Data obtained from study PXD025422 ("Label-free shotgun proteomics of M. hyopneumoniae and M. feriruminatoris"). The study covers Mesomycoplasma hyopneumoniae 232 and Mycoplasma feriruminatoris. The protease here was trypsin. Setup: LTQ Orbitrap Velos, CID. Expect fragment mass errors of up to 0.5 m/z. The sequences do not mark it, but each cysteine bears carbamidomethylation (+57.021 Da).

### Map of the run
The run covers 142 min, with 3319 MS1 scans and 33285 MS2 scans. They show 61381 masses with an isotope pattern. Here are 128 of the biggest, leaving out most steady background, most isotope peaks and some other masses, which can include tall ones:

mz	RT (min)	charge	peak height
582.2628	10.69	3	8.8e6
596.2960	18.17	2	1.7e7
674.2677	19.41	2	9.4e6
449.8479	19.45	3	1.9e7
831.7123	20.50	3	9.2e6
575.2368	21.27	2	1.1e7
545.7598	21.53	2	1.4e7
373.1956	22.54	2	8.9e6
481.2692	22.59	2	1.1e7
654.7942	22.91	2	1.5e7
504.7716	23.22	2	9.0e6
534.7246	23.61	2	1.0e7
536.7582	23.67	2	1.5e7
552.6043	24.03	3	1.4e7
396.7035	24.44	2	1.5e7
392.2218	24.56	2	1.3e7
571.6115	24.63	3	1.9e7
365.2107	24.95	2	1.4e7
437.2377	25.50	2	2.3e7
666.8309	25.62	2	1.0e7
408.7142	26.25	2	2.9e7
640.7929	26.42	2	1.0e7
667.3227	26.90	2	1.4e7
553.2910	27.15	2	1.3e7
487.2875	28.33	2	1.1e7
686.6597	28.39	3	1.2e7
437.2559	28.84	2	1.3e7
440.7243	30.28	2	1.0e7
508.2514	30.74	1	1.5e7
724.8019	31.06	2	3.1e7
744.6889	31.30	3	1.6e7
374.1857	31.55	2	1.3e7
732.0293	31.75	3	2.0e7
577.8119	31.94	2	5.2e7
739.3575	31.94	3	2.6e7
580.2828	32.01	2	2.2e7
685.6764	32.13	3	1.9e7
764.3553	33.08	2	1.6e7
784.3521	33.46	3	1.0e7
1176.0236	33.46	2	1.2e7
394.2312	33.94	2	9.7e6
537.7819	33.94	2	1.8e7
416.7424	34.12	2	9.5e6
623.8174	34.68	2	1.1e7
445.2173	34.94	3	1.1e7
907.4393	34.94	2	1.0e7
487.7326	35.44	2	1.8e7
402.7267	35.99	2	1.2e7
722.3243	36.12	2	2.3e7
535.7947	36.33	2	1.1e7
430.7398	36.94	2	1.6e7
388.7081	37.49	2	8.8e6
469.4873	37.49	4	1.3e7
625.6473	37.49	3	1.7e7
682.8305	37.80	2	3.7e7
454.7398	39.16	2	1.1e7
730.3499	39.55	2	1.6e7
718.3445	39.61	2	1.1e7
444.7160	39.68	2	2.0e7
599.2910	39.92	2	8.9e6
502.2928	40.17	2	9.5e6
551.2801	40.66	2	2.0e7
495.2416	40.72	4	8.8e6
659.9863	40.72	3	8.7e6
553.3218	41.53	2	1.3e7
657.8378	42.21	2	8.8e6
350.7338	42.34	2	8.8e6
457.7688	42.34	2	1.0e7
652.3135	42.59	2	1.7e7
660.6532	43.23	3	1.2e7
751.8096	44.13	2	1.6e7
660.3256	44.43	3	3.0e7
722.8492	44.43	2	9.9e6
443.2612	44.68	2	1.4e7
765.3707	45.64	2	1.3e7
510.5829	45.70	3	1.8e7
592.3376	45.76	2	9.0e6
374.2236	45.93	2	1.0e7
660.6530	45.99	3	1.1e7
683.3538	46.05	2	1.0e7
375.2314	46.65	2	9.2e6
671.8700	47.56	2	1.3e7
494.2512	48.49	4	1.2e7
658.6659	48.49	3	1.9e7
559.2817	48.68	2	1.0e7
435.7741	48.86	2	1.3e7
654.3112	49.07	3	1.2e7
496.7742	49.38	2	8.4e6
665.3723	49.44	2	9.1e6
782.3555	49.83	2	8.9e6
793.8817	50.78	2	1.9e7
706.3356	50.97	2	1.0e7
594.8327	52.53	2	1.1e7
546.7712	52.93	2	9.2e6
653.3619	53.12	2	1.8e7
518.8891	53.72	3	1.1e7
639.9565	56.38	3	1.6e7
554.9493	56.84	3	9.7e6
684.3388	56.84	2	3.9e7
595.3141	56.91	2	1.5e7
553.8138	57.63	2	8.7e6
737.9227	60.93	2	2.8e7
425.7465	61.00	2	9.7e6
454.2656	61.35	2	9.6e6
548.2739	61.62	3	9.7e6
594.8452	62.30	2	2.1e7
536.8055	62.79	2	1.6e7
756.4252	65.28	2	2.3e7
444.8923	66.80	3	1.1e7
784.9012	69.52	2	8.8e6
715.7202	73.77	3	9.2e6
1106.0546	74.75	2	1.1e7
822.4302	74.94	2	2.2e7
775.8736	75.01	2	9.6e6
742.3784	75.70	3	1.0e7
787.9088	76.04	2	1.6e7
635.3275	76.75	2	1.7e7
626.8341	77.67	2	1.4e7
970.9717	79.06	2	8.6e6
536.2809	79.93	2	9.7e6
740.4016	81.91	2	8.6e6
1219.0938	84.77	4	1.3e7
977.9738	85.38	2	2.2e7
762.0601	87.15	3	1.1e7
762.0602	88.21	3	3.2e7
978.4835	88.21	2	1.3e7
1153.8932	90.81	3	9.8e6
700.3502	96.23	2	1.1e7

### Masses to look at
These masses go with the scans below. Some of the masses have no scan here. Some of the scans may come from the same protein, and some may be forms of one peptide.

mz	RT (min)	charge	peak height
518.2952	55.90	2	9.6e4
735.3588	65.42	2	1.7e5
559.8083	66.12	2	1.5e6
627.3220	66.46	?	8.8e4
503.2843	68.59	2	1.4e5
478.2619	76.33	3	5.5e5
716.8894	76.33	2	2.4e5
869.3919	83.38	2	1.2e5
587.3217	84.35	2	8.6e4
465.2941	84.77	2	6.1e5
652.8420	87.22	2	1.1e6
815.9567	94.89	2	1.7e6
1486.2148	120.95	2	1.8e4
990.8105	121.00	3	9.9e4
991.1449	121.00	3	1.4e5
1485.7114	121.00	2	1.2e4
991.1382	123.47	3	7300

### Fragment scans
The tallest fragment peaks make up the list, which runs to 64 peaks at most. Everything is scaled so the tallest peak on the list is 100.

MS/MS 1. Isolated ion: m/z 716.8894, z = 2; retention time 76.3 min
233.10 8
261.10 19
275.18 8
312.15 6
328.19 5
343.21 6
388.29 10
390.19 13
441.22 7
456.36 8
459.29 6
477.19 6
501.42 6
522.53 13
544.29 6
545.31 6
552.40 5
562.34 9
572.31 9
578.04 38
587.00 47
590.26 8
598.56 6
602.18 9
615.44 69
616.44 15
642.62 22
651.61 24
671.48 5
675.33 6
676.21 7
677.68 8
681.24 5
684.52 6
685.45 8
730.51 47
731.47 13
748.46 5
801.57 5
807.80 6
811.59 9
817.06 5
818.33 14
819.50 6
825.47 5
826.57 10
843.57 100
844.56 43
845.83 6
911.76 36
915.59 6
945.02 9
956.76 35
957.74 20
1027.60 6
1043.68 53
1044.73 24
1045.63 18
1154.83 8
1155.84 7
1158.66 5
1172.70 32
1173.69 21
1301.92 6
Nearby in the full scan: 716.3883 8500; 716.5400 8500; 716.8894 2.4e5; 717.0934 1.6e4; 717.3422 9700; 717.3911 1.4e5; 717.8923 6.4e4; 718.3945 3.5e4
Labelled peaks:
- 275.18: y2+
- 388.29: y3+
- 501.42: y4+
- 615.44: y5+
- 730.51: y6+
- 843.57: y7+
- 956.76: y8+
- 1043.68: y9+
- 522.53: y9++
- 1172.70: y10+
- 587.00: y10++
- 651.61: y11++
- 261.10: b2+
- 390.19: b3+
- 477.19: b4+
- 590.26: b5+
- 818.33: b7+
- 1158.66: b10+
- 825.47: y7-H2O+
- 826.57: y7-NH3+
- 578.04: y10-H2O++
- 642.62: y11-H2O++
- 459.29: b4-H2O+
- 572.31: b5-H2O+
- 685.45: b6-H2O+
- 1027.60: b9-H2O+
- 233.10: a2+
- 562.34: a5+
- 675.33: a6+
- 616.44: y5+ isotope
- 731.47: y6+ isotope
- 819.50: b7+ isotope
- 844.56: y7+ isotope
- 957.74: y8+ isotope
- 1044.73: y9+ isotope
- 1173.69: y10+ isotope
ID: MEESLLDNIIKK
How sure: very high

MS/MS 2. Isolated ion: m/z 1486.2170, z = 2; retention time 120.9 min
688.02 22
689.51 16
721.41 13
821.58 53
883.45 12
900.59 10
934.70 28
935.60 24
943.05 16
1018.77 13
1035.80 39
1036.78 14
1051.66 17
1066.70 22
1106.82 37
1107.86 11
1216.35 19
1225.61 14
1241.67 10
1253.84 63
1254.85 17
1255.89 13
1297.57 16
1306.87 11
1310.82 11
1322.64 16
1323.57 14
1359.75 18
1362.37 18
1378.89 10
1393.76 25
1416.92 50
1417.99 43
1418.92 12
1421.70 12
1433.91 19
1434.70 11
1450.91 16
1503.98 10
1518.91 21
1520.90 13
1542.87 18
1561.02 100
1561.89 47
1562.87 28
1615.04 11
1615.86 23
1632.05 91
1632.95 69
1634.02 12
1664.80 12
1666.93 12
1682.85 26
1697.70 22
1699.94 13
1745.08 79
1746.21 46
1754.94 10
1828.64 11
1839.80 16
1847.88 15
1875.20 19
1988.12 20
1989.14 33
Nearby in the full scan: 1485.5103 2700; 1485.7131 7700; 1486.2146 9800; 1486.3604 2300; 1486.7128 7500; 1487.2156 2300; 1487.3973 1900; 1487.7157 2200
Labelled peaks:
- 821.58: y7+
- 934.70: y8+
- 1035.80: y9+
- 1106.82: y10+
- 1253.84: y11+
- 1416.92: y12+
- 1503.98: y13+
- 1561.02: y14+
- 1632.05: y15+
- 1745.08: y16+
- 1988.12: y18+
- 1018.77: y9-NH3+
- 1322.64: b11-NH3+
- 1393.76: b12-NH3+
- 1699.94: b15-H2O+
- 1847.88: b16-NH3+
- 1036.78: y9+ isotope
- 1107.86: y10+ isotope
- 1254.85: y11+ isotope
- 1323.57: b11-NH3+ isotope
- 1417.99: y12+ isotope
- 1561.89: y14+ isotope
- 1632.95: y15+ isotope
- 1746.21: y16+ isotope
ID: YTNNEFVDNELAGSYFATLTNQFLAK selected as M+1
How sure: moderate
Runners-up: YTNN[Deamidated]EFVDNELAGSYFATLTNQFLAK - very low; YTN[Deamidated]NEFVDNELAGSYFATLTNQFLAK - very low
The extra dalton could be deamidation or an isotope peak.

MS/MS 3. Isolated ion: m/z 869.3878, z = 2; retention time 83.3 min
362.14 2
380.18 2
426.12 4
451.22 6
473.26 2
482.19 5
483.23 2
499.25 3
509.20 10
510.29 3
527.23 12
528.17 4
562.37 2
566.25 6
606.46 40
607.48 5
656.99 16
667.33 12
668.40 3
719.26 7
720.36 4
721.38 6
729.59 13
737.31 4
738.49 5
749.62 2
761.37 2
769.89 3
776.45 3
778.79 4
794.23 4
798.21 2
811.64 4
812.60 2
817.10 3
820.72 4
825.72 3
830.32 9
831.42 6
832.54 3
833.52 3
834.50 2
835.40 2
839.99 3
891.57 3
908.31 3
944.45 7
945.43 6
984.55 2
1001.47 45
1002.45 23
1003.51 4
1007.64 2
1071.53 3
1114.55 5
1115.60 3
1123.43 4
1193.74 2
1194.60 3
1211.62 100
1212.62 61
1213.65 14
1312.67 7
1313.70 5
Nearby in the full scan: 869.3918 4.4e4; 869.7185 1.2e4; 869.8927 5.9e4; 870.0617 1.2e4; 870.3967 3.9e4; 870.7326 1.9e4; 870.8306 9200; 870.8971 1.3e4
Labelled peaks:
- 451.22: y3+
- 566.25: y4+
- 667.33: y5+
- 830.32: y6+
- 944.45: y7+
- 1001.47: y8+
- 1114.55: y9+
- 1211.62: y10+
- 606.46: y10++
- 1312.67: y11+
- 656.99: y11++
- 426.12: b3+
- 527.23: b4+
- 737.31: b6+
- 1071.53: b9+
- 1194.60: y10-NH3+
- 729.59: y12-H2O++
- 509.20: b4-H2O+
- 776.45: b7-H2O+
- 499.25: a4+
- 510.29: b4-H2O+ isotope
- 528.17: b4+ isotope
- 668.40: y5+ isotope
- 1002.45: y8+ isotope
- 1115.60: y9+ isotope
- 1212.62: y10+ isotope
- 1313.70: y11+ isotope
ID: FDYTPIGNYTDFER
How sure: very high

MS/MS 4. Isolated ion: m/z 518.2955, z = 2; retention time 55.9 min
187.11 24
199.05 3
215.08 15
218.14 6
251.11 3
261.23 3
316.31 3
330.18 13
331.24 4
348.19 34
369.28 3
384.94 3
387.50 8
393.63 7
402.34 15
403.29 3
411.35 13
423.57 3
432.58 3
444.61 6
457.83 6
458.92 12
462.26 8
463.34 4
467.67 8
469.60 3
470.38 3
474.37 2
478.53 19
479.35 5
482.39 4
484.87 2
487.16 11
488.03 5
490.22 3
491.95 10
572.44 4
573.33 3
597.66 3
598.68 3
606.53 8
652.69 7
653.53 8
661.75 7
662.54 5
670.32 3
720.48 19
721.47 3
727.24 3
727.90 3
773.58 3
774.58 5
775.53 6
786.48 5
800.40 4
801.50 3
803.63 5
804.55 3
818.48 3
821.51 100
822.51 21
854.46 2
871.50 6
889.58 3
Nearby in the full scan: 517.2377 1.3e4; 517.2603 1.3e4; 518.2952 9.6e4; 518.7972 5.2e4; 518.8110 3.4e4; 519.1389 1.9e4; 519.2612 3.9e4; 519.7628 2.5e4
Labelled peaks:
- 218.14: y2+
- 478.53: y4+
- 606.53: y5+
- 720.48: y6+
- 821.51: y7+
- 411.35: y7++
- 467.67: y8++
- 215.08: b2+
- 316.31: b3+
- 818.48: b7+
- 889.58: b8+
- 458.92: y8-H2O++
- 800.40: b7-H2O+
- 871.50: b8-H2O+
- 187.11: a2+
- 402.34: a4+ or y7-H2O++
- 479.35: y4+ isotope
- 721.47: y6+ isotope
- 822.51: y7+ isotope
ID: TLTNQFLAK
How sure: very high

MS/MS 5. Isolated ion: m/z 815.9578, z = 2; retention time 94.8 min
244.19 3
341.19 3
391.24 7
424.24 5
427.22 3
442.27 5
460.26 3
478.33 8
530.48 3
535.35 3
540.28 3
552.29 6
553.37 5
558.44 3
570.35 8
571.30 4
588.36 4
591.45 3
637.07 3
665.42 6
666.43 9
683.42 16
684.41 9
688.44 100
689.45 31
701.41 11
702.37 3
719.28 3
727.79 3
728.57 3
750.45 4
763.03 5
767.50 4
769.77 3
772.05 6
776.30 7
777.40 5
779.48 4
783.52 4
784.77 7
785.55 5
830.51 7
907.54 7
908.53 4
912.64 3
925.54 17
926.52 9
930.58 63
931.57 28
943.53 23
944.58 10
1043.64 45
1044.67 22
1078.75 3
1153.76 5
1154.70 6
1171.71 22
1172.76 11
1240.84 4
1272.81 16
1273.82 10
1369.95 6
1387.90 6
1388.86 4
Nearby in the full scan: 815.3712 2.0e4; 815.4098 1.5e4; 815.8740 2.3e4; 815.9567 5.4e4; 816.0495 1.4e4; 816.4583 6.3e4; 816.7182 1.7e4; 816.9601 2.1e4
Labelled peaks:
- 244.19: y2+
- 391.24: y3+
- 478.33: y4+
- 591.45: y5+
- 688.44: y6+
- 930.58: y8+
- 1043.64: y9+
- 1171.71: y10+
- 1272.81: y11+
- 637.07: y11++
- 588.36: b6+
- 701.41: b7+
- 830.51: b8+
- 943.53: b9+
- 1240.84: b12+
- 1387.90: b13+
- 783.52: y7-H2O+
- 912.64: y8-H2O+
- 1154.70: y10-NH3+
- 341.19: b4-H2O+
- 442.27: b5-H2O+
- 570.35: b6-H2O+
- 683.42: b7-H2O+
- 925.54: b9-H2O+
- 689.45: y6+ isotope
- 702.37: b7+ isotope
- 931.57: y8+ isotope
- 944.58: b9+ isotope
- 1044.67: y9+ isotope
- 1172.76: y10+ isotope
- 1273.82: y11+ isotope
- 1388.86: b13+ isotope
ID: TGSLTQLEIPLSFPK
How sure: very high

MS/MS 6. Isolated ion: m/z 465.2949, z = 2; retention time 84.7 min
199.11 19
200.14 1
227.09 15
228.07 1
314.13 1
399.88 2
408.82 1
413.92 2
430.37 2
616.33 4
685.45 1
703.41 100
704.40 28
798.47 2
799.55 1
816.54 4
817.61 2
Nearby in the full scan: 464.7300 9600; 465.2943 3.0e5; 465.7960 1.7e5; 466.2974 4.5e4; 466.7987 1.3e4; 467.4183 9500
Labelled peaks:
- 430.37: y4+
- 616.33: y5+
- 703.41: y6+
- 816.54: y7+
- 227.09: b2+
- 798.47: y7-H2O+
- 399.88: y7-H2O++
- 199.11: a2+
- 704.40: y6+ isotope
- 817.61: y7+ isotope
ID: IISWGLLK
How sure: very high

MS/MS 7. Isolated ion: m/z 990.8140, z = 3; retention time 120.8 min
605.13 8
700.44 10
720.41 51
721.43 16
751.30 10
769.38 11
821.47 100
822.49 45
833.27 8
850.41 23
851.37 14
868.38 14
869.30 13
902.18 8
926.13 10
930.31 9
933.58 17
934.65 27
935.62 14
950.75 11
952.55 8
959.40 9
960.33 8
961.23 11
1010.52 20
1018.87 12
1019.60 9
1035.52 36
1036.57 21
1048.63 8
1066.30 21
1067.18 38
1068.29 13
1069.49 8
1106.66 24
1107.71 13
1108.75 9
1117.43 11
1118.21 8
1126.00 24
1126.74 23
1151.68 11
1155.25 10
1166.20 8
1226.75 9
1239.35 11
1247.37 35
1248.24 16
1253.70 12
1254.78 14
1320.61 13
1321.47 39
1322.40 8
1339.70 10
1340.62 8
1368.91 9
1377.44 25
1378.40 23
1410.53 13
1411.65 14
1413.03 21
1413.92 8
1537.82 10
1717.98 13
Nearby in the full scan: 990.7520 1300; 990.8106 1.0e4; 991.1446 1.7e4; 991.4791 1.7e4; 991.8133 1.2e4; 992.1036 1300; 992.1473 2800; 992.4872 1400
Labelled peaks:
- 720.41: y6+
- 821.47: y7+
- 934.65: y8+
- 1035.52: y9+
- 1106.66: y10+
- 1253.70: y11+
- 769.38: b6+
- 868.38: b7+
- 1339.70: b11+
- 1410.53: b12+
- 1018.87: b18++
- 1126.00: b20++
- 1247.37: b22++
- 1320.61: b23++
- 1377.44: b24++
- 1166.20: y21-H2O++
- 751.30: b6-H2O+
- 959.40: b17-H2O++
- 850.41: b7-H2O+ or b15-H2O++
- 721.43: y6+ isotope
- 822.49: y7+ isotope
- 935.62: y8+ isotope
- 1036.57: y9+ isotope
- 1107.71: y10+ isotope
- 1340.62: b11+ isotope
- 1411.65: b12+ isotope
ID: YTNNEFVDNELAGSYFATLTNQFLAK
How sure: high

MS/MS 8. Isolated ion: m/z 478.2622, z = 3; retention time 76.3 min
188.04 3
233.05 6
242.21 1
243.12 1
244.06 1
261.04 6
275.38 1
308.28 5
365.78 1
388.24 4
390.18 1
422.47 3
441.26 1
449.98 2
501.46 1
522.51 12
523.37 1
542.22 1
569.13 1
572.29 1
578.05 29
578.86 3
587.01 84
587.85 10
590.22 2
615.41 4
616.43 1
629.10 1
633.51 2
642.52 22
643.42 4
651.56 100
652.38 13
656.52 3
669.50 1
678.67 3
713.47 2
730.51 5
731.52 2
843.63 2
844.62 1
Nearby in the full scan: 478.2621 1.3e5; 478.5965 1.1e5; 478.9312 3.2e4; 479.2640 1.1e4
The same neutral mass as scan 1, at another charge and at about the same time. Recurring here: scan 1's b2+, y3+, y5+, y6+, y9++, y10++ and y11++.
Labelled peaks:
- 388.24: y3+
- 615.41: y5+
- 308.28: y5++
- 730.51: y6+
- 422.47: y7++
- 522.51: y9++
- 587.01: y10++
- 651.56: y11++
- 261.04: b2+
- 578.05: y10-H2O++
- 642.52: y11-H2O++
- 233.05: a2+
- 616.43: y5+ isotope
- 731.52: y6+ isotope
ID: MEESLLDNIIKK
How sure: very high

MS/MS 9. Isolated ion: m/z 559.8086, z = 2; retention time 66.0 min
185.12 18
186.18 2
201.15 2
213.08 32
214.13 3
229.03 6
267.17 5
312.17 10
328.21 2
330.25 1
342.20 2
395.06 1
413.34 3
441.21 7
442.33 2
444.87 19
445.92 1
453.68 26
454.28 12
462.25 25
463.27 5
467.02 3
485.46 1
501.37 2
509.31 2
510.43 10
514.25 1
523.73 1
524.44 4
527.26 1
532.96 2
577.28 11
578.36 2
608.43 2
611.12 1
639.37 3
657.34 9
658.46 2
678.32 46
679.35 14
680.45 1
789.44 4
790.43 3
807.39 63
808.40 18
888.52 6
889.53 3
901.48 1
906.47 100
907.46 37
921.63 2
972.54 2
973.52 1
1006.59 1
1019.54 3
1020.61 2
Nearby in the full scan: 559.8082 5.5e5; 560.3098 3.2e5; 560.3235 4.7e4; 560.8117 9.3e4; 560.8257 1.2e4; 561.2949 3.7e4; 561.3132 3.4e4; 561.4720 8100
Labelled peaks:
- 462.25: y4+
- 577.28: y5+
- 678.32: y6+
- 807.39: y7+
- 906.47: y8+
- 453.68: y8++
- 1019.54: y9+
- 510.43: y9++
- 213.08: b2+
- 312.17: b3+
- 441.21: b4+
- 657.34: b6+
- 901.48: b8+
- 972.54: b9+
- 789.44: y7-H2O+
- 888.52: y8-H2O+
- 444.87: y8-H2O++
- 501.37: y9-H2O++
- 639.37: b6-H2O+
- 185.12: a2+
- 413.34: a4+
- 442.33: b4+ isotope
- 463.27: y4+ isotope
- 578.36: y5+ isotope
- 658.46: b6+ isotope
- 679.35: y6+ isotope
- 808.40: y7+ isotope
- 889.53: y8-H2O+ isotope
- 907.46: y8+ isotope
- 973.52: b9+ isotope
- 1020.61: y9+ isotope
ID: VLVETDPFAK
How sure: very high

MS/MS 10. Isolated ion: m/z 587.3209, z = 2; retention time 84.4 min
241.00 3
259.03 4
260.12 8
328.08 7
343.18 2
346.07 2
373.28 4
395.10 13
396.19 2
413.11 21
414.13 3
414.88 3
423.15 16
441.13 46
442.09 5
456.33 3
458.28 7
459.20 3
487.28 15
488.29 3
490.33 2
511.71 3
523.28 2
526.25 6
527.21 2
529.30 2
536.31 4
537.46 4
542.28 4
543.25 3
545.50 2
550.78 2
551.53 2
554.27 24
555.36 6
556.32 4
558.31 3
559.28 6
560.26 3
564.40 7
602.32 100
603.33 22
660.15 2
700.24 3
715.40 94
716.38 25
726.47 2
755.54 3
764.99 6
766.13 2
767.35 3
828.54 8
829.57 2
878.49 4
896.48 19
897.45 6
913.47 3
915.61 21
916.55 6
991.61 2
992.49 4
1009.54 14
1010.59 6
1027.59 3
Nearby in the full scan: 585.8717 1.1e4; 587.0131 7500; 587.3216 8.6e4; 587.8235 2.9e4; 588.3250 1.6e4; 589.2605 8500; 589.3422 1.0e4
Labelled peaks:
- 260.12: y2+
- 373.28: y3+
- 487.28: y4+
- 602.32: y5+
- 715.40: y6+
- 828.54: y7+
- 915.61: y8+
- 259.03: b2+
- 346.07: b3+
- 459.20: b4+
- 241.00: b2-H2O+
- 328.08: b3-H2O+
- 441.13: b4-H2O+
- 554.27: b5-H2O+
- 896.48: b8-H2O+
- 1009.54: b9-H2O+
- 442.09: b4-H2O+ isotope
- 488.29: y4+ isotope
- 555.36: b5-H2O+ isotope
- 603.33: y5+ isotope
- 716.38: y6+ isotope
- 829.57: y7+ isotope
- 916.55: y8+ isotope
ID: EESLLDNIIK
How sure: very high

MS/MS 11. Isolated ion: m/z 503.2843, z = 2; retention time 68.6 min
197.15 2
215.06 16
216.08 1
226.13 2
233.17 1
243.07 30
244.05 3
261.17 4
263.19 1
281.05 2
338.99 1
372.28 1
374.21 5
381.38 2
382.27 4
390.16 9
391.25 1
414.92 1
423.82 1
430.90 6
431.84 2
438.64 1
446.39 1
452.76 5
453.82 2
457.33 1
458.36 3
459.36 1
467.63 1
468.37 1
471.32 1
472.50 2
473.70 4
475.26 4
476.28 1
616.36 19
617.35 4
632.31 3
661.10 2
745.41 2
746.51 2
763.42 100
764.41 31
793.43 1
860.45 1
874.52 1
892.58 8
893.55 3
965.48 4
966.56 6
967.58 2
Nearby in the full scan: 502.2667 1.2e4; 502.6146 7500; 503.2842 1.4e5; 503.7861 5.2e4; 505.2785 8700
Labelled peaks:
- 261.17: y2+
- 374.21: y3+
- 616.36: y5+
- 763.42: y6+
- 382.27: y6++
- 892.58: y7+
- 243.07: b2+
- 390.16: b3+
- 632.31: b5+
- 215.06: a2+
- 475.26: a4+
- 391.25: b3+ isotope
- 617.35: y5+ isotope
- 764.41: y6+ isotope
- 893.55: y7+ isotope
ID: IEFIEINK
How sure: very high

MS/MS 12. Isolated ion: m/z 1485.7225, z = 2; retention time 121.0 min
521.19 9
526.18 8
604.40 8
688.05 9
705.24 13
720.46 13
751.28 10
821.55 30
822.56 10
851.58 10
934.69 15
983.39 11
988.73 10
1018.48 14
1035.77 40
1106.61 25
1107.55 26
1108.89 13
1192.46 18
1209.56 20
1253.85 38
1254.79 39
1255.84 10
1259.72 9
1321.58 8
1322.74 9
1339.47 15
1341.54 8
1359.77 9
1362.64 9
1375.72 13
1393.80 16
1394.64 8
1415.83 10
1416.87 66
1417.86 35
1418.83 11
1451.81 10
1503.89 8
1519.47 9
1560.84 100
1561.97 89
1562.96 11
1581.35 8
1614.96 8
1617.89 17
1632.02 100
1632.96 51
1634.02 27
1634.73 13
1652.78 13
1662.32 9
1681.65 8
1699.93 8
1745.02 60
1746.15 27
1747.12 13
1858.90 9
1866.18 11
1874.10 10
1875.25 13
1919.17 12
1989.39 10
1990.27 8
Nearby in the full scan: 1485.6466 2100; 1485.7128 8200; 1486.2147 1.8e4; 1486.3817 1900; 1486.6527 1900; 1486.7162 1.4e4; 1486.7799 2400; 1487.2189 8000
The same neutral mass as scan 7, in a different charge state and at about the same time. Recurring here: scan 7's b11+, y6+, y7+, y8+, y9+, y10+ and y11+.
Labelled peaks:
- 720.46: y6+
- 821.55: y7+
- 934.69: y8+
- 1035.77: y9+
- 1106.61: y10+
- 1253.85: y11+
- 1416.87: y12+
- 1503.89: y13+
- 1560.84: y14+
- 1632.02: y15+
- 1745.02: y16+
- 1874.10: y17+
- 983.39: b8+
- 1339.47: b11+
- 1614.96: y15-NH3+
- 604.40: b5-H2O+
- 751.28: b6-H2O+
- 851.58: b7-NH3+
- 1209.56: b10-NH3+
- 1321.58: b11-H2O+
- 1322.74: b11-NH3+
- 1393.80: b12-NH3+
- 1699.93: b15-H2O+
- 822.56: y7+ isotope
- 1394.64: b12-NH3+ isotope
- 1417.86: y12+ isotope
- 1561.97: y14+ isotope
- 1632.96: y15+ isotope
- 1746.15: y16+ isotope
- 1875.25: y17+ isotope
ID: YTNNEFVDNELAGSYFATLTNQFLAK
How sure: high

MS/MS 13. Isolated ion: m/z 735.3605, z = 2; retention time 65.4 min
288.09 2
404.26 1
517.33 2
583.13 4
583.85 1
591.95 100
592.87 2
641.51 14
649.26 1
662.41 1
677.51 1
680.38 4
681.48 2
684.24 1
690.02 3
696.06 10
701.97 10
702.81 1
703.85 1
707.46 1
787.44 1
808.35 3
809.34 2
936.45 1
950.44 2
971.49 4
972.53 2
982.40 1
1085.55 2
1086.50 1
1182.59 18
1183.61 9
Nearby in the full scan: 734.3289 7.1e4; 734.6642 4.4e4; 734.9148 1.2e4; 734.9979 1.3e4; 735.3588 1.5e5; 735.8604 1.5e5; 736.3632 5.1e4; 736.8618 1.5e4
Labelled peaks:
- 404.26: y3+
- 517.33: y4+
- 680.38: y5+
- 808.35: y6+
- 971.49: y7+
- 1182.59: y9+
- 591.95: y9++
- 641.51: y10++
- 809.34: y6+ isotope
- 972.53: y7+ isotope
- 1183.61: y9+ isotope
ID: GMVPNYQYLQEK
How sure: very high

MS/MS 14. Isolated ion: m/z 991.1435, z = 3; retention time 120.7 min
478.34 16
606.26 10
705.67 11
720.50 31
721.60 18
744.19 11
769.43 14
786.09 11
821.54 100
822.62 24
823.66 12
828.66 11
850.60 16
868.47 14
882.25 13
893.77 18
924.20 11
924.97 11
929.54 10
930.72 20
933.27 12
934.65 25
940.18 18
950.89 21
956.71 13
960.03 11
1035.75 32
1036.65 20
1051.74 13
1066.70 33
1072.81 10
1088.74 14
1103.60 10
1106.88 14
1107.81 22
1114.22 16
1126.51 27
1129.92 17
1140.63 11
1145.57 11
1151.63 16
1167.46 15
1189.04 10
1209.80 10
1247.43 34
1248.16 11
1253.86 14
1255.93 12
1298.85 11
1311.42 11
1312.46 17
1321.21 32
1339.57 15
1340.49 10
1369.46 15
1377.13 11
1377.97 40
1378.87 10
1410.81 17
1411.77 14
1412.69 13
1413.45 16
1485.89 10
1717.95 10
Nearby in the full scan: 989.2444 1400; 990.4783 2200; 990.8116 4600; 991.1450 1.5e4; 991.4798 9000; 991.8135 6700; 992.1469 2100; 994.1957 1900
Labelled peaks:
- 478.34: y4+
- 720.50: y6+
- 821.54: y7+
- 934.65: y8+
- 1035.75: y9+
- 1253.86: y11+
- 769.43: b6+
- 868.47: b7+
- 1339.57: b11+
- 1410.81: b12+
- 1717.95: b15+
- 933.27: b16++
- 1247.43: b22++
- 1377.13: b24++
- 1088.74: y10-H2O+
- 1485.89: y13-H2O+
- 924.20: b16-H2O++
- 1066.70: b19-H2O++
- 850.60: b15-H2O++ or b7-H2O+
- 721.60: y6+ isotope
- 822.62: y7+ isotope
- 1036.65: y9+ isotope
- 1340.49: b11+ isotope
- 1411.77: b12+ isotope
ID: YTNNEFVDNELAGSYFATLTNQFLAK selected as M+1
How sure: high

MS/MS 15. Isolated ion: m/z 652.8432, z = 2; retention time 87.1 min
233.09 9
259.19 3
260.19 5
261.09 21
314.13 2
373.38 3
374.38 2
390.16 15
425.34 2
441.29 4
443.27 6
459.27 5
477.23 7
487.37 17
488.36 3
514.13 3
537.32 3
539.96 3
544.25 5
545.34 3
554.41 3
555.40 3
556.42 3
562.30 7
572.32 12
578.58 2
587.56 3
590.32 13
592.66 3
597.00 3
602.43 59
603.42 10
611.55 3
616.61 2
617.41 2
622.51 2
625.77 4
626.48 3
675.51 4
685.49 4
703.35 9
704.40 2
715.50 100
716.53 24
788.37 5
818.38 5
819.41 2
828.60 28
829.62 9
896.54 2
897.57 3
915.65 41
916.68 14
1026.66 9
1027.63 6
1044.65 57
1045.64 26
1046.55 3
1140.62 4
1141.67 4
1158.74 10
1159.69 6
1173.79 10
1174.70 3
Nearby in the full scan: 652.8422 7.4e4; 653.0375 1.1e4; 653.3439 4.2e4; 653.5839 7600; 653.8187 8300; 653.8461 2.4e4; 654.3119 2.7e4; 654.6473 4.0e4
Against scan 1, this peptide measures about 128.09 Da lighter. Shared peaks include scan 1's b2+, b3+, b4+, b5+, b7+ and b10+. Shifted by that mass: scan 1's y3+ to 260.19 (y2+ here), y4+ to 373.38 (y3+ here), y5+ to 487.37 (y4+ here), y6+ to 602.43 (y5+ here), y7+ to 715.50 (y6+ here).
Labelled peaks:
- 260.19: y2+
- 373.38: y3+
- 487.37: y4+
- 602.43: y5+
- 715.50: y6+
- 828.60: y7+
- 915.65: y8+
- 1044.65: y9+
- 1173.79: y10+
- 261.09: b2+
- 390.16: b3+
- 477.23: b4+
- 590.32: b5+
- 703.35: b6+
- 818.38: b7+
- 1158.74: b10+
- 897.57: y8-H2O+
- 1026.66: y9-H2O+
- 459.27: b4-H2O+
- 572.32: b5-H2O+
- 1140.62: b10-H2O+
- 233.09: a2+
- 562.30: a5+
- 488.36: y4+ isotope
- 603.42: y5+ isotope
- 704.40: b6+ isotope
- 716.53: y6+ isotope
- 819.41: b7+ isotope
- 829.62: y7+ isotope
- 916.68: y8+ isotope
- 1159.69: b10+ isotope
- 1174.70: y10+ isotope
ID: MEESLLDNIIK
How sure: very high

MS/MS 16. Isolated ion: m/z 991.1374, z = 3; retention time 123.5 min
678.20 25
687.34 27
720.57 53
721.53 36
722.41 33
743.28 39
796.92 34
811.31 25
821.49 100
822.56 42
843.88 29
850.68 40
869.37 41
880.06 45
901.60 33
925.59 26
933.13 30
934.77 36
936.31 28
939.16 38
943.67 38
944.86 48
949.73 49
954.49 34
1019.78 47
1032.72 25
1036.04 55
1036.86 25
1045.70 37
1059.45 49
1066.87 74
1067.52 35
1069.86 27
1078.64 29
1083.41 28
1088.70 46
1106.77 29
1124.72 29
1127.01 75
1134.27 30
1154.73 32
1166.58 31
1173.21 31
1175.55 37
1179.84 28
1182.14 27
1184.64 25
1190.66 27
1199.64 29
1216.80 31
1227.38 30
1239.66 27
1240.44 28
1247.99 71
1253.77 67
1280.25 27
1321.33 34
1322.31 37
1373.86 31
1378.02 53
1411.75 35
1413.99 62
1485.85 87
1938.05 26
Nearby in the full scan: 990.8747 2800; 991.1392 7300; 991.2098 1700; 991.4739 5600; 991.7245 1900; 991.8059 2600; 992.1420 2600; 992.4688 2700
Labelled peaks:
- 720.57: y6+
- 821.49: y7+
- 934.77: y8+
- 1106.77: y10+
- 1253.77: y11+
- 1175.55: y21++
- 1239.66: y22++
- 869.37: b7+
- 1227.38: b10+
- 1411.75: b12+
- 1019.78: b18++
- 1247.99: b22++
- 1321.33: b23++
- 1378.02: b24++
- 1199.64: a10+
- 822.56: y7+ isotope
ID: YTNN[Deamidated]EFVDNELAGSYFATLTNQFLAK
How sure: low
Runners-up: YTN[Deamidated]NEFVDNELAGSYFATLTNQFLAK - low; YTNNEFVDN[Deamidated]ELAGSYFATLTNQFLAK - very low
Too few site-determining ions to place the modification firmly.

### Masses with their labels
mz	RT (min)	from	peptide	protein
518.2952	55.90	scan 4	TLTNQFLAK	ATP F0F1 synthase subunit alpha (A0ABD4SWP4)
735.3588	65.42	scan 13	GMVPNYQYLQEK	mhp287
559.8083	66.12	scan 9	VLVETDPFAK	ATP F0F1 synthase subunit alpha (A0ABD4SWP4)
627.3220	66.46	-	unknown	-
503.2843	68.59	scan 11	IEFIEINK	mhp287
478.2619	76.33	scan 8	MEESLLDNIIKK	ATP F0F1 synthase subunit alpha (A0ABD4SWP4)
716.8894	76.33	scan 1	MEESLLDNIIKK	ATP F0F1 synthase subunit alpha (A0ABD4SWP4)
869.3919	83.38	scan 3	FDYTPIGNYTDFER	mhp287
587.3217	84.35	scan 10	EESLLDNIIK	ATP F0F1 synthase subunit alpha (A0ABD4SWP4)
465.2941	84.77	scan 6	IISWGLLK	ATP F0F1 synthase subunit alpha (A0ABD4SWP4)
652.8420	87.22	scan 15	MEESLLDNIIK	ATP F0F1 synthase subunit alpha (A0ABD4SWP4)
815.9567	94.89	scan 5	TGSLTQLEIPLSFPK	ATP F0F1 synthase subunit alpha (A0ABD4SWP4)
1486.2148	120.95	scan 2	YTNNEFVDNELAGSYFATLTNQFLAK selected as M+1 (uncertain)	ATP F0F1 synthase subunit alpha (A0ABD4SWP4)
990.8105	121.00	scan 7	YTNNEFVDNELAGSYFATLTNQFLAK	ATP F0F1 synthase subunit alpha (A0ABD4SWP4)
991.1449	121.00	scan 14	YTNNEFVDNELAGSYFATLTNQFLAK selected as M+1	ATP F0F1 synthase subunit alpha (A0ABD4SWP4)
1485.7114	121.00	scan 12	YTNNEFVDNELAGSYFATLTNQFLAK	ATP F0F1 synthase subunit alpha (A0ABD4SWP4)
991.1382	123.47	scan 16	YTNN[Deamidated]EFVDNELAGSYFATLTNQFLAK (site uncertain)	ATP F0F1 synthase subunit alpha (A0ABD4SWP4)

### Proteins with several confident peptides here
- Scans 1, 2, 4, 5, 6, 7, 8, 9, 10, 12, 14, 15 and 16: 8 peptides of ATP F0F1 synthase subunit alpha (FEF30_02985, A0ABD4SWP4, Mesomycoplasma hyopneumoniae). These scans cover residues 417-424, 438-447 and 453-505 of its 512 residues.
- Scans 3, 11 and 13: 3 peptides of Serine protease, subtilase family active site (mhp287, Q601B5, Mesomycoplasma hyopneumoniae). These scans cover residues 51-62, 117-124 and 167-180 of its 813 residues.